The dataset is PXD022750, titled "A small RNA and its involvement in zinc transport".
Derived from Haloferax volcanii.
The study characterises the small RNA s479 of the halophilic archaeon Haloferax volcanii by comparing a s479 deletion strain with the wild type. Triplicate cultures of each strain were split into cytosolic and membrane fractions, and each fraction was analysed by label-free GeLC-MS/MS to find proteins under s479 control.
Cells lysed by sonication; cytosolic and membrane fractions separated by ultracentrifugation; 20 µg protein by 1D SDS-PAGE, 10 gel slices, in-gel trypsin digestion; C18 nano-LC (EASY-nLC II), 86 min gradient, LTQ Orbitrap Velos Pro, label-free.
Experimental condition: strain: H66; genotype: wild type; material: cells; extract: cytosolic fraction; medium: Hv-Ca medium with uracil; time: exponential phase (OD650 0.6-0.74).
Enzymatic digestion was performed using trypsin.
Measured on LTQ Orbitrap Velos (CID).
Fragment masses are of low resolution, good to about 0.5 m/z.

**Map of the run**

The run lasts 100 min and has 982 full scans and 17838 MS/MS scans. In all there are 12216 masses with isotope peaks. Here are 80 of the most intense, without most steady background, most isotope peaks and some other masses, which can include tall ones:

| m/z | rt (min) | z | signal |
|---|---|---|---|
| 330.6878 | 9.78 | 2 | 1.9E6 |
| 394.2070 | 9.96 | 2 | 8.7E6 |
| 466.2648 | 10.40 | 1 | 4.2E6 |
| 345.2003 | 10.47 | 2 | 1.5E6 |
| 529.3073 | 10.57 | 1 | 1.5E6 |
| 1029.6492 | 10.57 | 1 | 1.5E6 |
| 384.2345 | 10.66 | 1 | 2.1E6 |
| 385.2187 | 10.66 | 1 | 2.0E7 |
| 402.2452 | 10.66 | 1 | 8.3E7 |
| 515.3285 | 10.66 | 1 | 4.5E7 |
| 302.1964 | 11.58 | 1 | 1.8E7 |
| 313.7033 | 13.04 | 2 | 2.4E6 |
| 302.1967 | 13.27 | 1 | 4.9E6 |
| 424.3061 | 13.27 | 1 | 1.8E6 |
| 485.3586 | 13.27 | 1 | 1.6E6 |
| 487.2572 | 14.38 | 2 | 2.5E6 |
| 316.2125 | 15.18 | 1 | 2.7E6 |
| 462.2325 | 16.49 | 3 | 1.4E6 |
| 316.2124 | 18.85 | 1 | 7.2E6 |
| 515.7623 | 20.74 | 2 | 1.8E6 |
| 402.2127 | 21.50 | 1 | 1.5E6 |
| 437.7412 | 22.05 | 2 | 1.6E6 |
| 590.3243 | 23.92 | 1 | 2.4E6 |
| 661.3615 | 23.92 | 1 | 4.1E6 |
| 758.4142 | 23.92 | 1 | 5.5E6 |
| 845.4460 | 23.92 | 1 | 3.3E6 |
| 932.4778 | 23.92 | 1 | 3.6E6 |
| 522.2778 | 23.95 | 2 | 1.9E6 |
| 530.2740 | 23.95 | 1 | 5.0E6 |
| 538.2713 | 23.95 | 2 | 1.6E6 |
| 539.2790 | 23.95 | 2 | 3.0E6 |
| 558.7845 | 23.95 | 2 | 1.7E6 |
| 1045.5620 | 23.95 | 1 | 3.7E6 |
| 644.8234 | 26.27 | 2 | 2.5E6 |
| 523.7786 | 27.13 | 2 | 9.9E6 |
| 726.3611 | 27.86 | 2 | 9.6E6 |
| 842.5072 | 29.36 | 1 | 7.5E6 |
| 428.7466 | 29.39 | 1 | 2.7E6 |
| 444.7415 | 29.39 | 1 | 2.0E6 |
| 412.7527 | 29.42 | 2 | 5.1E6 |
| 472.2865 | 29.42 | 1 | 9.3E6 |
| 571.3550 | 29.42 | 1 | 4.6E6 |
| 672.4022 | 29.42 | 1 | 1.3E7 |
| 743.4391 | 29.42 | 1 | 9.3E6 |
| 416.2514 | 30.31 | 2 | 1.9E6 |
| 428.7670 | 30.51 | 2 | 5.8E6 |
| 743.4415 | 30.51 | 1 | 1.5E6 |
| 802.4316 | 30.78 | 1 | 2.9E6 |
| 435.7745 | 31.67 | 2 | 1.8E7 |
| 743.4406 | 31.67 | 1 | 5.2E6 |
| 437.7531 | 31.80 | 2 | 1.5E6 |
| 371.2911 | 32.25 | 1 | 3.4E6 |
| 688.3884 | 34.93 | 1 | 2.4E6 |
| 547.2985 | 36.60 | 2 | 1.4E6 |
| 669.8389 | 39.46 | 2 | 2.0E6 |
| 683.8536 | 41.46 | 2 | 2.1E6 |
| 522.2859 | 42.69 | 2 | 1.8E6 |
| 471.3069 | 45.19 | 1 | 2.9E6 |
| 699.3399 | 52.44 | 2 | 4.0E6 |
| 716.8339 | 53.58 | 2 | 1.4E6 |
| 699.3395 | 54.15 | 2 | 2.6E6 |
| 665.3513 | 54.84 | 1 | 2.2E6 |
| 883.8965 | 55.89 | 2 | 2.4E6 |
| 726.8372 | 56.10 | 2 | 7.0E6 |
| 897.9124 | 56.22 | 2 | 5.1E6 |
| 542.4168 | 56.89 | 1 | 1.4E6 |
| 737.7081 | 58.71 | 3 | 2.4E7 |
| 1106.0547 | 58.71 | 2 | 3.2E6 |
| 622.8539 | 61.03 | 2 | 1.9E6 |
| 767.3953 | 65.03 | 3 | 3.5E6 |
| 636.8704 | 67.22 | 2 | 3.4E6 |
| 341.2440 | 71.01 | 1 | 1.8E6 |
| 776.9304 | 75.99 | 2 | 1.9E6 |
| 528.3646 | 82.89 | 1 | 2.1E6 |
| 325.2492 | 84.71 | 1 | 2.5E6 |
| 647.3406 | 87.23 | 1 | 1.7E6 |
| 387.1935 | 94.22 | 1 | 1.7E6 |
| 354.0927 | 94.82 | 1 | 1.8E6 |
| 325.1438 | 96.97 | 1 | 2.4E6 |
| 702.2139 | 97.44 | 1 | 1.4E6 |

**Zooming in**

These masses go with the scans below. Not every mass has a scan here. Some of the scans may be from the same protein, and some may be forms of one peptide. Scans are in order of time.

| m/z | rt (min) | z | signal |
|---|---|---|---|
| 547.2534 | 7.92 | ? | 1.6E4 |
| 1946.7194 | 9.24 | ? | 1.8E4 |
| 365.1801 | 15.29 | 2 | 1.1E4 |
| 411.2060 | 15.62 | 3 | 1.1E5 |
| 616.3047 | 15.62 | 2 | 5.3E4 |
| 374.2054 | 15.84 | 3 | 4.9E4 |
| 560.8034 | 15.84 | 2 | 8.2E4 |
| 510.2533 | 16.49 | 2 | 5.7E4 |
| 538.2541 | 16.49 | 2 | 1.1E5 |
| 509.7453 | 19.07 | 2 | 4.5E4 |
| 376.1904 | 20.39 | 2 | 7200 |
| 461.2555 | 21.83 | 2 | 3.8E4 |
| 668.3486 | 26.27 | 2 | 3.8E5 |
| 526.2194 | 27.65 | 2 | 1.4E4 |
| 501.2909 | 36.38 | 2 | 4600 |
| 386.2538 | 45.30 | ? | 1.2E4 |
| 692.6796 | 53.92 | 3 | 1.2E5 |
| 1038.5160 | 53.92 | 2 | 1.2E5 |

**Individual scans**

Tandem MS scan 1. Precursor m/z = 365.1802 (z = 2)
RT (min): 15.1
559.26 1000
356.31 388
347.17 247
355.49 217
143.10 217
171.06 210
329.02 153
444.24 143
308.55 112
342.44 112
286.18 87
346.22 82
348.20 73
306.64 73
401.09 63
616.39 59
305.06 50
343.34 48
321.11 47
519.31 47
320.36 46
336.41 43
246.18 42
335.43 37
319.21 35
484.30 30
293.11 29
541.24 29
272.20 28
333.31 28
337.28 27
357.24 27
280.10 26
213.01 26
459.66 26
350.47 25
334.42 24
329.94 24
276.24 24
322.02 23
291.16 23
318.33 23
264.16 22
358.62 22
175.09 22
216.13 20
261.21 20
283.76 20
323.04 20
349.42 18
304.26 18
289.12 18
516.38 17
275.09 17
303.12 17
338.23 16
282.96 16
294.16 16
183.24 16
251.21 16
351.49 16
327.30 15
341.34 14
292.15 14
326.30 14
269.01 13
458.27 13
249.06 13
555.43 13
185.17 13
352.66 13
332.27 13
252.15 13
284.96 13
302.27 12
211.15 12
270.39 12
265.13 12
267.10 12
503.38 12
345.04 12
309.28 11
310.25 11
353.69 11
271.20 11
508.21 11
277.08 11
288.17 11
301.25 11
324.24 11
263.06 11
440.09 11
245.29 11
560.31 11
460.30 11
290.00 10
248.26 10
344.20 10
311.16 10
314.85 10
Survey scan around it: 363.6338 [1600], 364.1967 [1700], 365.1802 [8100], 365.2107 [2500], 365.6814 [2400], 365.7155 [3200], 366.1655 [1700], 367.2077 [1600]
Labelled peaks: 143.10 a2; 171.06 b2; 175.09 y1; 272.20 y2; 286.18 b3; 329.02 y3; 356.31 parent-H2O++; 401.09 b4; 444.24 y4; 541.24 y5-H2O; 559.26 y5; 560.31 y5 iso1
Best hit: GLDDGPR
Probability correct: 99%
Not ruled out: nothing close
Protein: Recombinase RecA (FQA18_12065, A0A558G9H3)

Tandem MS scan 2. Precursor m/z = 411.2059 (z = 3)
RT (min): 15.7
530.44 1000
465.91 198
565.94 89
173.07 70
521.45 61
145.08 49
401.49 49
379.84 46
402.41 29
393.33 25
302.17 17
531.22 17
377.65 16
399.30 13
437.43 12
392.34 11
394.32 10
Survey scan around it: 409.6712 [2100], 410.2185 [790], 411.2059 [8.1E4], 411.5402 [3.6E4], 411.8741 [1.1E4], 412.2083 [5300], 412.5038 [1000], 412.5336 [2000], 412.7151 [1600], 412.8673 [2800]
Labelled peaks: 145.08 a2; 173.07 b2; 379.84 y7++; 465.91 y9++; 521.45 y10-H2O++; 530.44 y10++; 565.94 y11++
Best hit: TAEGDGGEALRR
Probability correct: 99%
Not ruled out: nothing close
Protein: DNA repair and recombination protein RadB (radB, A0A6C0UUY7)

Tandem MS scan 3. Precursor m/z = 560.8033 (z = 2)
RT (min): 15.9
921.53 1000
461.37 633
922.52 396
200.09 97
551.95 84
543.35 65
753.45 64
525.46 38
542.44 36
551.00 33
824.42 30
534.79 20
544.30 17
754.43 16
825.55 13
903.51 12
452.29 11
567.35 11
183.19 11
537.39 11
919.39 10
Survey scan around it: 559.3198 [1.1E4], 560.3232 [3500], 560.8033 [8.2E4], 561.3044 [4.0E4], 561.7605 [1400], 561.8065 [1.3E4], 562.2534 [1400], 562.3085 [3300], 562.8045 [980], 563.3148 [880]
Labelled peaks: 183.19 b2-NH3; 200.09 b2; 461.37 y9++; 525.46 y10++; 551.95 parent-H2O++; 753.45 y7; 754.43 y7 iso1; 824.42 y8; 825.55 y8 iso1; 903.51 y9-H2O; 921.53 y9; 922.52 y9 iso1
Best hit: AKPAGETATFK
Probability correct: 99%
Not ruled out: nothing close
Protein: DNA repair and recombination protein RadB (radB, A0A6C0UUY7)

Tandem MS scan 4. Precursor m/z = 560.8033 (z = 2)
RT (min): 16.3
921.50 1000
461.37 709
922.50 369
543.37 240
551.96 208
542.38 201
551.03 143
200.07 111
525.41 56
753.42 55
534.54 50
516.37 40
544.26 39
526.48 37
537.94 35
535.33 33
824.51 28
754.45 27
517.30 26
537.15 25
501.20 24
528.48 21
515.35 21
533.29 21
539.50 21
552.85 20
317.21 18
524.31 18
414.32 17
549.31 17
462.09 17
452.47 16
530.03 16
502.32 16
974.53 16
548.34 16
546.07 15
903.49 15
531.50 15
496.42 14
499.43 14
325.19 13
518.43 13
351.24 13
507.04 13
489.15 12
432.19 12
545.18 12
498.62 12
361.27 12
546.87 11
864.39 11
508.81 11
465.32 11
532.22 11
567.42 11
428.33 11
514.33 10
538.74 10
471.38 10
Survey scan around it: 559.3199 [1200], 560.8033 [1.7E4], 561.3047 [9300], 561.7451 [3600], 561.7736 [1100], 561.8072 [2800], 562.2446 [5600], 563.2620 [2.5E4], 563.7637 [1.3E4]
The same precursor as scan 3 and at about the same time. Recurring here: scan 3's b2, y7, y8, y9, y9++ and y10++.
Labelled peaks: 200.07 b2; 461.37 y9++; 516.37 y10-H2O++; 525.41 y10++; 537.15 b6-NH3; 551.96 parent-H2O++; 753.42 y7; 754.45 y7 iso1; 824.51 y8; 921.50 y9; 922.50 y9 iso1
Best hit: AKPAGETATFK
Probability correct: 99%
Not ruled out: nothing close
Protein: DNA repair and recombination protein RadB (radB, A0A6C0UUY7)

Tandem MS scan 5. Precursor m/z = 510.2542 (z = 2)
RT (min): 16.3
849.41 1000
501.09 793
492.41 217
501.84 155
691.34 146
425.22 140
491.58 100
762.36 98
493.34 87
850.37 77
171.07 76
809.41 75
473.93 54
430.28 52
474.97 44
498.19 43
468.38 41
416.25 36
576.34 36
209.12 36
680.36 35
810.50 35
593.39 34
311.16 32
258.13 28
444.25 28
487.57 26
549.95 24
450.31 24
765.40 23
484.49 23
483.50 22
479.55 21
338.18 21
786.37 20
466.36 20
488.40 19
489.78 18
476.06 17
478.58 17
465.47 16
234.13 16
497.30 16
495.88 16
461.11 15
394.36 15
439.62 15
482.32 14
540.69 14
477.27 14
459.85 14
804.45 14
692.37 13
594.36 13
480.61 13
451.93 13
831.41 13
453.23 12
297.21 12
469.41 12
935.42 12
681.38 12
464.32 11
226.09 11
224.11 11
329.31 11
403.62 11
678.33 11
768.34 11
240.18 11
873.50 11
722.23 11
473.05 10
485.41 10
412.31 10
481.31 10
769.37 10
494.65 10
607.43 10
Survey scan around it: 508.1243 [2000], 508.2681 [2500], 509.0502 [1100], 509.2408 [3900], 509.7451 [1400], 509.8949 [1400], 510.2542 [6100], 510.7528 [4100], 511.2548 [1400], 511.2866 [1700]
Labelled peaks: 171.07 b2; 258.13 b3; 311.16 b4-H2O; 425.22 y8++; 501.09 parent-H2O++; 576.34 y5; 691.34 y6; 692.37 y6 iso1; 762.36 y7; 786.37 b8; 849.41 y8; 850.37 y8 iso1
Best hit: AVSADDNLSK
Probability correct: 99%
Not ruled out: nothing close
Protein: Uncharacterized protein (FQA18_14585, A0A6C0URT8)

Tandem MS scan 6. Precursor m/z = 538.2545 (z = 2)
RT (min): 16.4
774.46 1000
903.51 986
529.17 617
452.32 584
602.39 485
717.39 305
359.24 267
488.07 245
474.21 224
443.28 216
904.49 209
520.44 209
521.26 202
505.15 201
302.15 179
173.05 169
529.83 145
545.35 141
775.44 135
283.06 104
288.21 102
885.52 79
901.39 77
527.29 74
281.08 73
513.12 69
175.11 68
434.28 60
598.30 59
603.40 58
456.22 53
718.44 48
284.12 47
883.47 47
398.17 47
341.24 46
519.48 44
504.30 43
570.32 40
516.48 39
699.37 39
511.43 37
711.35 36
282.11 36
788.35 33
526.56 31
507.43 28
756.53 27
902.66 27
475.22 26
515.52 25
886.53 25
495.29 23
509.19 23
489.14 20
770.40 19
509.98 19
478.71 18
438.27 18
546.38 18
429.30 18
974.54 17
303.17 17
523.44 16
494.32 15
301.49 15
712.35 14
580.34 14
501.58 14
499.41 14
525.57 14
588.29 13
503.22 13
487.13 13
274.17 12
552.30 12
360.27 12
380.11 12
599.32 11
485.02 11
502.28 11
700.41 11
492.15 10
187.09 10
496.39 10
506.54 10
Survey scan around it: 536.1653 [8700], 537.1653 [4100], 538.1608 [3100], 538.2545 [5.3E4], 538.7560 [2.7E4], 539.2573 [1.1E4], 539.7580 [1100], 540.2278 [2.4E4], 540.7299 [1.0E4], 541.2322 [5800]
Labelled peaks: 173.05 b2; 175.11 y1; 288.21 y2; 302.15 b3; 359.24 y3 or b4; 443.28 y9-H2O++; 452.32 y9++; 456.22 b5-H2O; 474.21 b5; 475.22 b5 iso1; 527.29 y5-H2O; 529.17 parent-H2O++; 545.35 y5; 546.38 y5 iso1; 570.32 b7-H2O; 602.39 y6; 603.40 y6 iso1; 717.39 y7; 718.44 y7 iso1; 774.46 y8; 775.44 y8 iso1; 788.35 b9; 883.47 b10-H2O; 885.52 y9-H2O; 886.53 y9-H2O iso1; 901.39 b10; 903.51 y9; 904.49 y9 iso1
Best hit: TAEGDGGEALR
Probability correct: 99%
Not ruled out: nothing close
Protein: DNA repair and recombination protein RadB (radB, A0A6C0UUY7)

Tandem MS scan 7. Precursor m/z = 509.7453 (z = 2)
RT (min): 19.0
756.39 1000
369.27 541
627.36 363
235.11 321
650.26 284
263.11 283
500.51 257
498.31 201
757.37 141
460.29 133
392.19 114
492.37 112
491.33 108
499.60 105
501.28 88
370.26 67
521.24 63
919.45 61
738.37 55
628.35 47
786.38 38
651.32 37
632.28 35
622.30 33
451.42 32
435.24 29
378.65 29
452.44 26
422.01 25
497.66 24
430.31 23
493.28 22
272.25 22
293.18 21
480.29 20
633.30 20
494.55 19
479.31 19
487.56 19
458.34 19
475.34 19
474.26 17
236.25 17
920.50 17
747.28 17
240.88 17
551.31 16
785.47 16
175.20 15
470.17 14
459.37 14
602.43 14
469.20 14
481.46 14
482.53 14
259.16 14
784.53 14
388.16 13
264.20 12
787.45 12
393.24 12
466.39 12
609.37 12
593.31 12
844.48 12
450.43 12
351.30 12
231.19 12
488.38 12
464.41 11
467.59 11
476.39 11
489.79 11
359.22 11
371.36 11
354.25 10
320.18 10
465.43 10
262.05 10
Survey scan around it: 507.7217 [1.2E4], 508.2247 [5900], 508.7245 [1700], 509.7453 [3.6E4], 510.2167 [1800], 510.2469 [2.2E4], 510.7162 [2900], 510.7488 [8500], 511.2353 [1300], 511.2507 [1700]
Labelled peaks: 235.11 a2; 263.11 b2; 272.25 y2; 369.27 y3; 370.26 y3 iso1; 378.65 y6++; 392.19 b3; 393.24 b3 iso1; 460.29 y7++; 498.31 y4; 521.24 b4; 622.30 a5; 627.36 y5; 628.35 y5 iso1; 632.28 b5-H2O; 650.26 b5; 651.32 b5 iso1; 738.37 y6-H2O; 756.39 y6; 757.37 y6 iso1; 919.45 y7; 920.50 y7 iso1
Best hit: VYEEEPPR
Probability correct: 99%
Not ruled out: nothing close
Protein: Uncharacterized protein (FQA18_14585, A0A6C0URT8)

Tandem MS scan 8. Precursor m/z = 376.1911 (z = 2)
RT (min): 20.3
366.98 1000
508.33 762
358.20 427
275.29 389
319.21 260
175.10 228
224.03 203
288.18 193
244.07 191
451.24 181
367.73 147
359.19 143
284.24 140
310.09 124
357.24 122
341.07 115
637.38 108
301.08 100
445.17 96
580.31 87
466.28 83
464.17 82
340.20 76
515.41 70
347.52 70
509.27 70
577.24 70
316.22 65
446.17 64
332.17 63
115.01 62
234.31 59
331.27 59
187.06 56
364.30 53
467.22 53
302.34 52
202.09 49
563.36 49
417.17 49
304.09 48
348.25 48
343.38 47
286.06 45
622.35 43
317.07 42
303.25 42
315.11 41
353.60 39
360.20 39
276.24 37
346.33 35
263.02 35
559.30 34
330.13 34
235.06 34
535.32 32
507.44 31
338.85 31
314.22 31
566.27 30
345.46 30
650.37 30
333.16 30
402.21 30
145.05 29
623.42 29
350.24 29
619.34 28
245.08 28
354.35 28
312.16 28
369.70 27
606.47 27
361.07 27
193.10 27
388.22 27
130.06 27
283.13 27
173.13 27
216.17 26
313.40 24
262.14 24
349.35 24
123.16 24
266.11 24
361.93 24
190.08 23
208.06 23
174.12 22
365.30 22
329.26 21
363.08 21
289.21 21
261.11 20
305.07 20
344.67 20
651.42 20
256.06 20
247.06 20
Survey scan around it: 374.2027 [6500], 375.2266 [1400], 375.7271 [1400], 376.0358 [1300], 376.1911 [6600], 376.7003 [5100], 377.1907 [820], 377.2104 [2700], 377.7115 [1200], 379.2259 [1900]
Labelled peaks: 115.01 b2; 175.10 y1; 244.07 b3; 283.13 b4-H2O; 288.18 y2; 301.08 b4; 319.21 y5++; 366.98 parent-H2O++; 451.24 y3; 464.17 b5; 508.33 y4; 509.27 y4 iso1; 577.24 b6; 619.34 y5-H2O; 637.38 y5
Best hit: GGEGYLR
Probability correct: 99%
Not ruled out: nothing close
Protein: B(O/a)3-type cytochrome-c oxidase subunit 1 (FQA18_04145, A0A6C0USG5)

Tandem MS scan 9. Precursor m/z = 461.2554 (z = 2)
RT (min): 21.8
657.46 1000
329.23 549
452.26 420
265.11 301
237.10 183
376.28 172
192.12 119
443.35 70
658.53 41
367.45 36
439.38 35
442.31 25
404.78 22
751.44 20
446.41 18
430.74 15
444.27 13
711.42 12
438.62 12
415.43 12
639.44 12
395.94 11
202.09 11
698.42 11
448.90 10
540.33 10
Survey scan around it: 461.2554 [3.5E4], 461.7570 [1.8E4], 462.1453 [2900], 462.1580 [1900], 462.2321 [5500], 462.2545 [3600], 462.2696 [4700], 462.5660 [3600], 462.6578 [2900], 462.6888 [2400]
Labelled peaks: 237.10 a2; 265.11 b2; 329.23 y6++; 442.31 y4-NH3; 452.26 parent-H2O++; 657.46 y6; 658.53 y6 iso1
Best hit: YTPTAQLK
Probability correct: 60%
Not ruled out: nothing close
Protein: Uncharacterized protein (FQA18_14585, A0A6C0URT8), if the peptide is right

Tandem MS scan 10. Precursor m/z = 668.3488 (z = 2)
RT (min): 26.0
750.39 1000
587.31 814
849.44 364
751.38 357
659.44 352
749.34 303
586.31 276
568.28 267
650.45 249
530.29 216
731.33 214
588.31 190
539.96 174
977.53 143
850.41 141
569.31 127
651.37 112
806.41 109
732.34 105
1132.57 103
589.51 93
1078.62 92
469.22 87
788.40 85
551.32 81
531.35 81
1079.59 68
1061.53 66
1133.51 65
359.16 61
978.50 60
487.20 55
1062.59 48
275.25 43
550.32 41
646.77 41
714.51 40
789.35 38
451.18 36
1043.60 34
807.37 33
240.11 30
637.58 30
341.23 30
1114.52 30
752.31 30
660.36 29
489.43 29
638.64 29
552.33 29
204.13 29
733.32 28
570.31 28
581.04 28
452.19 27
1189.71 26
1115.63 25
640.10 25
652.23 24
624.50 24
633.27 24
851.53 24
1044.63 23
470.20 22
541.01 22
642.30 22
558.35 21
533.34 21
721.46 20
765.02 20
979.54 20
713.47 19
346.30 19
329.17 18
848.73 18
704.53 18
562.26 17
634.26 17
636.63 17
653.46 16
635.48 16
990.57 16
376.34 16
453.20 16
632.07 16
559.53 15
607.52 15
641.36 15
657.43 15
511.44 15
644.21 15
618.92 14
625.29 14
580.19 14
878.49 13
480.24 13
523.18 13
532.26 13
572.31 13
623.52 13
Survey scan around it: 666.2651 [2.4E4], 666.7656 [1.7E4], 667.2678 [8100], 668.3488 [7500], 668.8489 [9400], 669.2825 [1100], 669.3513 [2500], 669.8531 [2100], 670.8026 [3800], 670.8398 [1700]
Labelled peaks: 204.13 y2; 240.11 b3-H2O; 275.25 y3; 341.23 b4-H2O; 359.16 b4; 469.22 b5-H2O; 487.20 b5; 489.43 y10++; 530.29 y6; 531.35 y6 iso1; 539.96 y11++; 558.35 a6; 568.28 b6-H2O; 586.31 b6; 587.31 y7; 588.31 y7 iso1; 659.44 parent-H2O++; 731.33 b7-H2O; 749.34 b7; 750.39 y8; 751.38 y8 iso1; 788.40 b8-H2O; 806.41 b8; 807.37 b8 iso1; 849.44 y9; 850.41 y9 iso1; 977.53 y10; 978.50 y10 iso1; 1043.60 b11-H2O; 1078.62 y11; 1079.59 y11 iso1; 1114.52 b12-H2O; 1132.57 b12; 1133.51 b12 iso1; 1189.71 b13
Best hit: GTVTQVYGPSAAGK
Probability correct: 99%
Not ruled out: nothing close
Protein: DNA repair and recombination protein RadB (radB, A0A6C0UUY7)

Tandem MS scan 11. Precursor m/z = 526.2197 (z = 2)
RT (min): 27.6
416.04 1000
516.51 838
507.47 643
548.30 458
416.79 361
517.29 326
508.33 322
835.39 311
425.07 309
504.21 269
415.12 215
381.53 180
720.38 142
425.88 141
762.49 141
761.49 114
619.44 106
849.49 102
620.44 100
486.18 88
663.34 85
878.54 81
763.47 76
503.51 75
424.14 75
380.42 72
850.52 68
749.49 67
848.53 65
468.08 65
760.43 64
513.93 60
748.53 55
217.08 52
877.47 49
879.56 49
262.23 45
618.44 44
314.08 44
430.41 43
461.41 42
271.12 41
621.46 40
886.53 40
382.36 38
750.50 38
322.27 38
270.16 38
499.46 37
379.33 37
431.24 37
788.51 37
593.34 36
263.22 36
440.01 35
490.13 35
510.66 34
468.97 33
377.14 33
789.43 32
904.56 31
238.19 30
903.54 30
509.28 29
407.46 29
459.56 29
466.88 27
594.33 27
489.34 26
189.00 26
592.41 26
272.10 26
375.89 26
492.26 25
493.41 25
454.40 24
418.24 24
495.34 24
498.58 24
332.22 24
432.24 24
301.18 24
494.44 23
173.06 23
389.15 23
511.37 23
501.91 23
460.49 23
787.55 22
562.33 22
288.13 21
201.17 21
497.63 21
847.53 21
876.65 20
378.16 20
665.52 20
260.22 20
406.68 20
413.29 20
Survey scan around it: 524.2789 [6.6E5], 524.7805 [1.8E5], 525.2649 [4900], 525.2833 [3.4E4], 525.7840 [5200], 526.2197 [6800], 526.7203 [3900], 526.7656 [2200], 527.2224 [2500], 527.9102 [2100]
Labelled peaks: 217.08 b2; 314.08 b3-H2O; 322.27 y2; 389.15 b4; 486.18 b5-H2O; 504.21 b5; 548.30 y4; 663.34 y5; 720.38 y6; 835.39 y7
Best hit: DTDGDPEFR
Probability correct: 99%
Not ruled out: nothing close
Protein: Recombinase RecA (FQA18_12065, A0A558G9H3)

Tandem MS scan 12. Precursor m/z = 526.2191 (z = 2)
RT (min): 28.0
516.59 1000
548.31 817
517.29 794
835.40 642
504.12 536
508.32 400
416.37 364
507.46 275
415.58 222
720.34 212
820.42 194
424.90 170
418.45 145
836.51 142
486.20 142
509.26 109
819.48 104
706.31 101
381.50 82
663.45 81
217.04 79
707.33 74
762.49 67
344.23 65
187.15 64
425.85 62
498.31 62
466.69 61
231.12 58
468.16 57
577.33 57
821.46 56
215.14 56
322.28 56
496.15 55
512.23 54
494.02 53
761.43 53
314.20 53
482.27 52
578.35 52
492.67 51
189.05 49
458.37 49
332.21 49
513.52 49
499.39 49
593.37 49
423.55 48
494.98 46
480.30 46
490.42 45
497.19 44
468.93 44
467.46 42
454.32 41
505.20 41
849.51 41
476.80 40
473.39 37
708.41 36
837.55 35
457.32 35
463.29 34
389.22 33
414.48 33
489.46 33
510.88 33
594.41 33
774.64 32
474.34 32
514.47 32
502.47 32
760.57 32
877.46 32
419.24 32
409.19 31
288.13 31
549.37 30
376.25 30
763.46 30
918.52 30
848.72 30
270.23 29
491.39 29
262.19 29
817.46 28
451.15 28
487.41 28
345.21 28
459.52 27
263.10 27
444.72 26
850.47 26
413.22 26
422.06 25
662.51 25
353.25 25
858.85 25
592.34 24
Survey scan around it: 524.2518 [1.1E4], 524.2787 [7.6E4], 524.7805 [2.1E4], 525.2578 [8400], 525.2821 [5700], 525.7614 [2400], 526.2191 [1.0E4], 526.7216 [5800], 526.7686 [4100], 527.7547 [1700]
The same precursor as scan 11 and at about the same time. The peaks in common include that scan's b2, b4, b5, y2, y4, y5, y6 and y7.
Labelled peaks: 217.04 b2; 314.20 b3-H2O; 322.28 y2; 389.22 b4; 418.45 y7++; 451.15 y3; 486.20 b5-H2O; 504.12 b5; 505.20 b5 iso1; 517.29 parent-H2O++; 548.31 y4; 549.37 y4 iso1; 663.45 y5; 720.34 y6; 835.40 y7; 836.51 y7 iso1
Best hit: DTDGDPEFR
Probability correct: 99%
Not ruled out: nothing close
Protein: Recombinase RecA (FQA18_12065, A0A558G9H3)

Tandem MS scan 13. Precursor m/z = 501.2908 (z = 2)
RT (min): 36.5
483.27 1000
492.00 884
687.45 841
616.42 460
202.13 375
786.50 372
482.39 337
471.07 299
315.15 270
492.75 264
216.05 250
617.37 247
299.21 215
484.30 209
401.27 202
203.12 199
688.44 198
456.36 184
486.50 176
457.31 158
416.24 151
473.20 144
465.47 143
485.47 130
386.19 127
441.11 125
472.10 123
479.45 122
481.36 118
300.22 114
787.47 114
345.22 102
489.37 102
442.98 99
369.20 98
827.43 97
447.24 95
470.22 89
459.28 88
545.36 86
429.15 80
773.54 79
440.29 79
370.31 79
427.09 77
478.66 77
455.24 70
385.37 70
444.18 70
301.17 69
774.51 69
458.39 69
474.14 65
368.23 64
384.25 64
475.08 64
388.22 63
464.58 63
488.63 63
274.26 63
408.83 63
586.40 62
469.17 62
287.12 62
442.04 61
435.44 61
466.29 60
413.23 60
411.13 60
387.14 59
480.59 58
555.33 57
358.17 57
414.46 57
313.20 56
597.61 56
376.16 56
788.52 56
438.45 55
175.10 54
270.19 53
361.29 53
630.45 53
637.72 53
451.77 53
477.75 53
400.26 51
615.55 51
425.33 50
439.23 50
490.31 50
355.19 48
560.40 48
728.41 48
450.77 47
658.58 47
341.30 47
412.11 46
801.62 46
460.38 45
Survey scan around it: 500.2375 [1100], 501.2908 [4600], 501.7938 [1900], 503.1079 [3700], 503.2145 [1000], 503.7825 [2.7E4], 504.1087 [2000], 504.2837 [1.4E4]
Labelled peaks: 175.10 y1; 216.05 b2; 274.26 y2; 287.12 a3; 315.15 b3; 345.22 y3; 358.17 a4; 368.23 b4-H2O; 369.20 b4-NH3; 386.19 b4; 416.24 y4; 481.36 b5-H2O; 492.00 parent-H2O++; 586.40 b6; 616.42 y6; 617.37 y6 iso1; 687.45 y7; 688.44 y7 iso1; 728.41 b8; 786.50 y8; 787.47 y8 iso1; 827.43 b9
Best hit: TNVALSAAVR
Probability correct: 99%
Not ruled out: nothing close
Protein: DNA repair and recombination protein RadB (radB, A0A6C0UUY7)

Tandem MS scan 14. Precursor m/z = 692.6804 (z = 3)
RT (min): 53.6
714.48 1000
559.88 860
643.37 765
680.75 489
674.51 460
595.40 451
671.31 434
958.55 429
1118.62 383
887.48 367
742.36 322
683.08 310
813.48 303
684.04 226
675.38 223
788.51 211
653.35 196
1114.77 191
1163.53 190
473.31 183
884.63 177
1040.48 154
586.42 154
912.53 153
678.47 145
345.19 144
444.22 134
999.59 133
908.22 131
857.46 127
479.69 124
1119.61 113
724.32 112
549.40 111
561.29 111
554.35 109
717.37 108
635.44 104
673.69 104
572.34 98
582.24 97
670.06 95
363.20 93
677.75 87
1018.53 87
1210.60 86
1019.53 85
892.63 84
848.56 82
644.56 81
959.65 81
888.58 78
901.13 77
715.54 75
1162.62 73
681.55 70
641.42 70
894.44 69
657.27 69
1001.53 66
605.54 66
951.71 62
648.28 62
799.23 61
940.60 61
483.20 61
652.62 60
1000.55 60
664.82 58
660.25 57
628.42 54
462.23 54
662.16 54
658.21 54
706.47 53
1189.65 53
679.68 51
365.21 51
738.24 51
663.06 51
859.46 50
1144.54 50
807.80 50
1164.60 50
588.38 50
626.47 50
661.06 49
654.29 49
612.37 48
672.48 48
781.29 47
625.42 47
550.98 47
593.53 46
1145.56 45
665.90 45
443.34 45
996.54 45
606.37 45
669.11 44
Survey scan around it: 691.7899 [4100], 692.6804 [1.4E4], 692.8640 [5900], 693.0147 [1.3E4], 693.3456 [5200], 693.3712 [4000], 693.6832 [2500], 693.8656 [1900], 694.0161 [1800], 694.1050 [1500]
Labelled peaks: 363.20 y3; 479.69 b9++; 549.40 y5; 559.88 y10++; 586.42 y11-H2O++; 588.38 b5; 595.40 y11++; 678.47 y6; 680.75 y13++; 717.37 b6; 788.51 b7; 848.56 b16-H2O++; 857.46 b16++; 887.48 b8; 888.58 b8 iso1; 892.63 y8 or y17-NH3++; 901.13 y17++; 908.22 b17++; 940.60 b9-H2O; 958.55 b9; 959.65 b9 iso1; 1118.62 y10; 1119.61 y10 iso1; 1189.65 y11
Best hit: FQQLAEAVAPEDVESVTSR
Probability correct: 99%
Not ruled out: nothing close
Protein: DNA repair and recombination protein RadB (radB, A0A6C0UUY7)

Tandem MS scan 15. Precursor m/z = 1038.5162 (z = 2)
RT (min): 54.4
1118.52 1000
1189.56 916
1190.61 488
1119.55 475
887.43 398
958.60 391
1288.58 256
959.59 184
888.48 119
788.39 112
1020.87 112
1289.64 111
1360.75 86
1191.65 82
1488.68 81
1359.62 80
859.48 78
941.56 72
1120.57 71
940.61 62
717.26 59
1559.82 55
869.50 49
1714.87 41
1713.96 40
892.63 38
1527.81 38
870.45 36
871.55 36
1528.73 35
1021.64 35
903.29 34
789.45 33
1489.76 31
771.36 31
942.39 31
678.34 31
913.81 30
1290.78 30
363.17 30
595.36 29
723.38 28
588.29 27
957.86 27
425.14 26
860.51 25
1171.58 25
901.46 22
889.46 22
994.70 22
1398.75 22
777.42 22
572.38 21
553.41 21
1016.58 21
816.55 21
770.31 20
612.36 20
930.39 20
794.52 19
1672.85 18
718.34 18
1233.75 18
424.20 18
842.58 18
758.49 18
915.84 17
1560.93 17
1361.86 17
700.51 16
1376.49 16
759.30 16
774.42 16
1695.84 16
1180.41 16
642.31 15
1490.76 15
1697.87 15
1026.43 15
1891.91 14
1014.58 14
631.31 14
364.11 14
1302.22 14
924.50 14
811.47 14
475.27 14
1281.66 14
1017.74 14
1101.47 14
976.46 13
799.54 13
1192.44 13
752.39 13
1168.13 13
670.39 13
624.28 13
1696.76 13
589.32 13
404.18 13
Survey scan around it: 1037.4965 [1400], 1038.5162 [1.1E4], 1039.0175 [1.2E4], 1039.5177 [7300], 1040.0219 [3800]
Same neutral mass as scan 14, at another charge. The peaks in common include that scan's b7, b8, b9, y3, y6, y10, y11 and y11++.
Labelled peaks: 363.17 y3; 588.29 b5; 589.32 b5 iso1; 595.36 y11++; 678.34 y6; 717.26 b6; 718.34 b6 iso1; 770.31 b7-H2O; 771.36 b7-NH3; 777.42 y7; 788.39 b7; 789.45 b7 iso1; 859.48 a8; 869.50 b8-H2O; 887.43 b8; 888.48 b8 iso1; 940.61 b9-H2O; 941.56 b9-NH3; 942.39 b9-NH3 iso1; 958.60 b9; 959.59 b9 iso1; 1118.52 y10; 1119.55 y10 iso1; 1171.58 y11-H2O; 1189.56 y11; 1190.61 y11 iso1; 1288.58 y12; 1289.64 y12 iso1; 1359.62 y13; 1360.75 y13 iso1; 1398.75 b13; 1488.68 y14; 1489.76 y14 iso1; 1527.81 b14; 1528.73 b14 iso1; 1559.82 y15; 1560.93 y15 iso1; 1713.96 b16; 1714.87 b16 iso1
Best hit: FQQLAEAVAPEDVESVTSR
Probability correct: 99%
Not ruled out: nothing close
Protein: DNA repair and recombination protein RadB (radB, A0A6C0UUY7)

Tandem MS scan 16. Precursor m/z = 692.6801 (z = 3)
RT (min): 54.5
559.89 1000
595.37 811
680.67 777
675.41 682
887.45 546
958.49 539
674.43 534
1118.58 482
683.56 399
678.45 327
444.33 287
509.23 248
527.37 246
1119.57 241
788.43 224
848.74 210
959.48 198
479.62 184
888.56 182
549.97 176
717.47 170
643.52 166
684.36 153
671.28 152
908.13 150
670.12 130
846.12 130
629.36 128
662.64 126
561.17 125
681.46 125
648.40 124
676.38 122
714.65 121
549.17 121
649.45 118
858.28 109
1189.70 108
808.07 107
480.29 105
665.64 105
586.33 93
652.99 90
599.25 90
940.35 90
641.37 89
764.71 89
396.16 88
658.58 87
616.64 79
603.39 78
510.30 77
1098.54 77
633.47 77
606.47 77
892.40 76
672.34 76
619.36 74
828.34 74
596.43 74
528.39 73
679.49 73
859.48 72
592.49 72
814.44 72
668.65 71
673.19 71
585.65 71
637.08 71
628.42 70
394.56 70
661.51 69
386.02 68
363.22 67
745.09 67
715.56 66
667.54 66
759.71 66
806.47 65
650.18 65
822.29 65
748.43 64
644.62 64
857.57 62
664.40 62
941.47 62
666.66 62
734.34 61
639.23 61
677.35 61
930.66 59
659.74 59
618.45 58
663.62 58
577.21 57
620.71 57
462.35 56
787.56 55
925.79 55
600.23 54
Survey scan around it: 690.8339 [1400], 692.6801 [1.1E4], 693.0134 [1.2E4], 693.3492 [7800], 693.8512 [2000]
Same neutral mass as scan 15, in a different charge state and at about the same time. Recurring here: scan 15's b7, b8, b9, y3, y6, y10, y11 and y11++.
Labelled peaks: 363.22 y3; 444.33 y4-H2O or b8++; 462.35 y4; 559.89 y10++; 586.33 y11-H2O++; 595.37 y11++; 641.37 b12-H2O++; 678.45 y6; 679.49 y6 iso1; 680.67 y13++; 717.47 b6; 745.09 y14++; 764.71 b14++; 788.43 b7; 808.07 b15++; 887.45 b8; 888.56 b8 iso1; 908.13 b17++; 958.49 b9; 959.48 b9 iso1; 1118.58 y10; 1119.57 y10 iso1; 1189.70 y11
Best hit: FQQLAEAVAPEDVESVTSR
Probability correct: 99%
Not ruled out: nothing close
Protein: DNA repair and recombination protein RadB (radB, A0A6C0UUY7)

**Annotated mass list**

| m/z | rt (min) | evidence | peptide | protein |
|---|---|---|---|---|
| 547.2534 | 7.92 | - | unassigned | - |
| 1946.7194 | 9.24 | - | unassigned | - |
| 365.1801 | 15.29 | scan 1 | GLDDGPR | Recombinase RecA (A0A558G9H3) |
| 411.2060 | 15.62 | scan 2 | TAEGDGGEALRR | radB |
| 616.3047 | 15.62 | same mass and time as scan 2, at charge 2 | TAEGDGGEALRR | radB |
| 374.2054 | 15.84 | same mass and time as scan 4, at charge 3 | AKPAGETATFK | radB |
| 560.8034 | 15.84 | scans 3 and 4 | AKPAGETATFK | radB |
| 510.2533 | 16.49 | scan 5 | AVSADDNLSK | Uncharacterized protein (A0A6C0URT8) |
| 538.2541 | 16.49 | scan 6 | TAEGDGGEALR | radB |
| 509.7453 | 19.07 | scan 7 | VYEEEPPR | Uncharacterized protein (A0A6C0URT8) |
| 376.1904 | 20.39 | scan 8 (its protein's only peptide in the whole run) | GGEGYLR | B(O/a)3-type cytochrome-c oxidase subunit 1 (A0A6C0USG5) (rests on one peptide) |
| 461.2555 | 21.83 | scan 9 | YTPTAQLK (uncertain) | Uncharacterized protein (A0A6C0URT8), if the peptide is right |
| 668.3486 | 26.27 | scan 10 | GTVTQVYGPSAAGK | radB |
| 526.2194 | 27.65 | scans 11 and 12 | DTDGDPEFR | Recombinase RecA (A0A558G9H3) |
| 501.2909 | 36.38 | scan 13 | TNVALSAAVR | radB |
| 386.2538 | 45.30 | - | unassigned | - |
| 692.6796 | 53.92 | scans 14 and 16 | FQQLAEAVAPEDVESVTSR | radB |
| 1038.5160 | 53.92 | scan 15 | FQQLAEAVAPEDVESVTSR | radB |

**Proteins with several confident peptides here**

- Scans 1, 11 and 12: 2 peptides of Recombinase RecA (FQA18_12065, A0A558G9H3). These scans cover residues 197-205 and 208-214 of its 221 residues.
- Scans 2, 3, 4, 6, 10, 13, 14, 15 and 16: 6 peptides of DNA repair and recombination protein RadB (radB, A0A6C0UUY7). These scans cover residues 23-46, 67-85, 128-139 and 208-218 of its 229 residues.
- Scans 5 and 7: 2 peptides of Uncharacterized protein (FQA18_14585, A0A6C0URT8). These scans cover residues 49-58 and 74-81 of its 188 residues. Scan 9 may belong here too.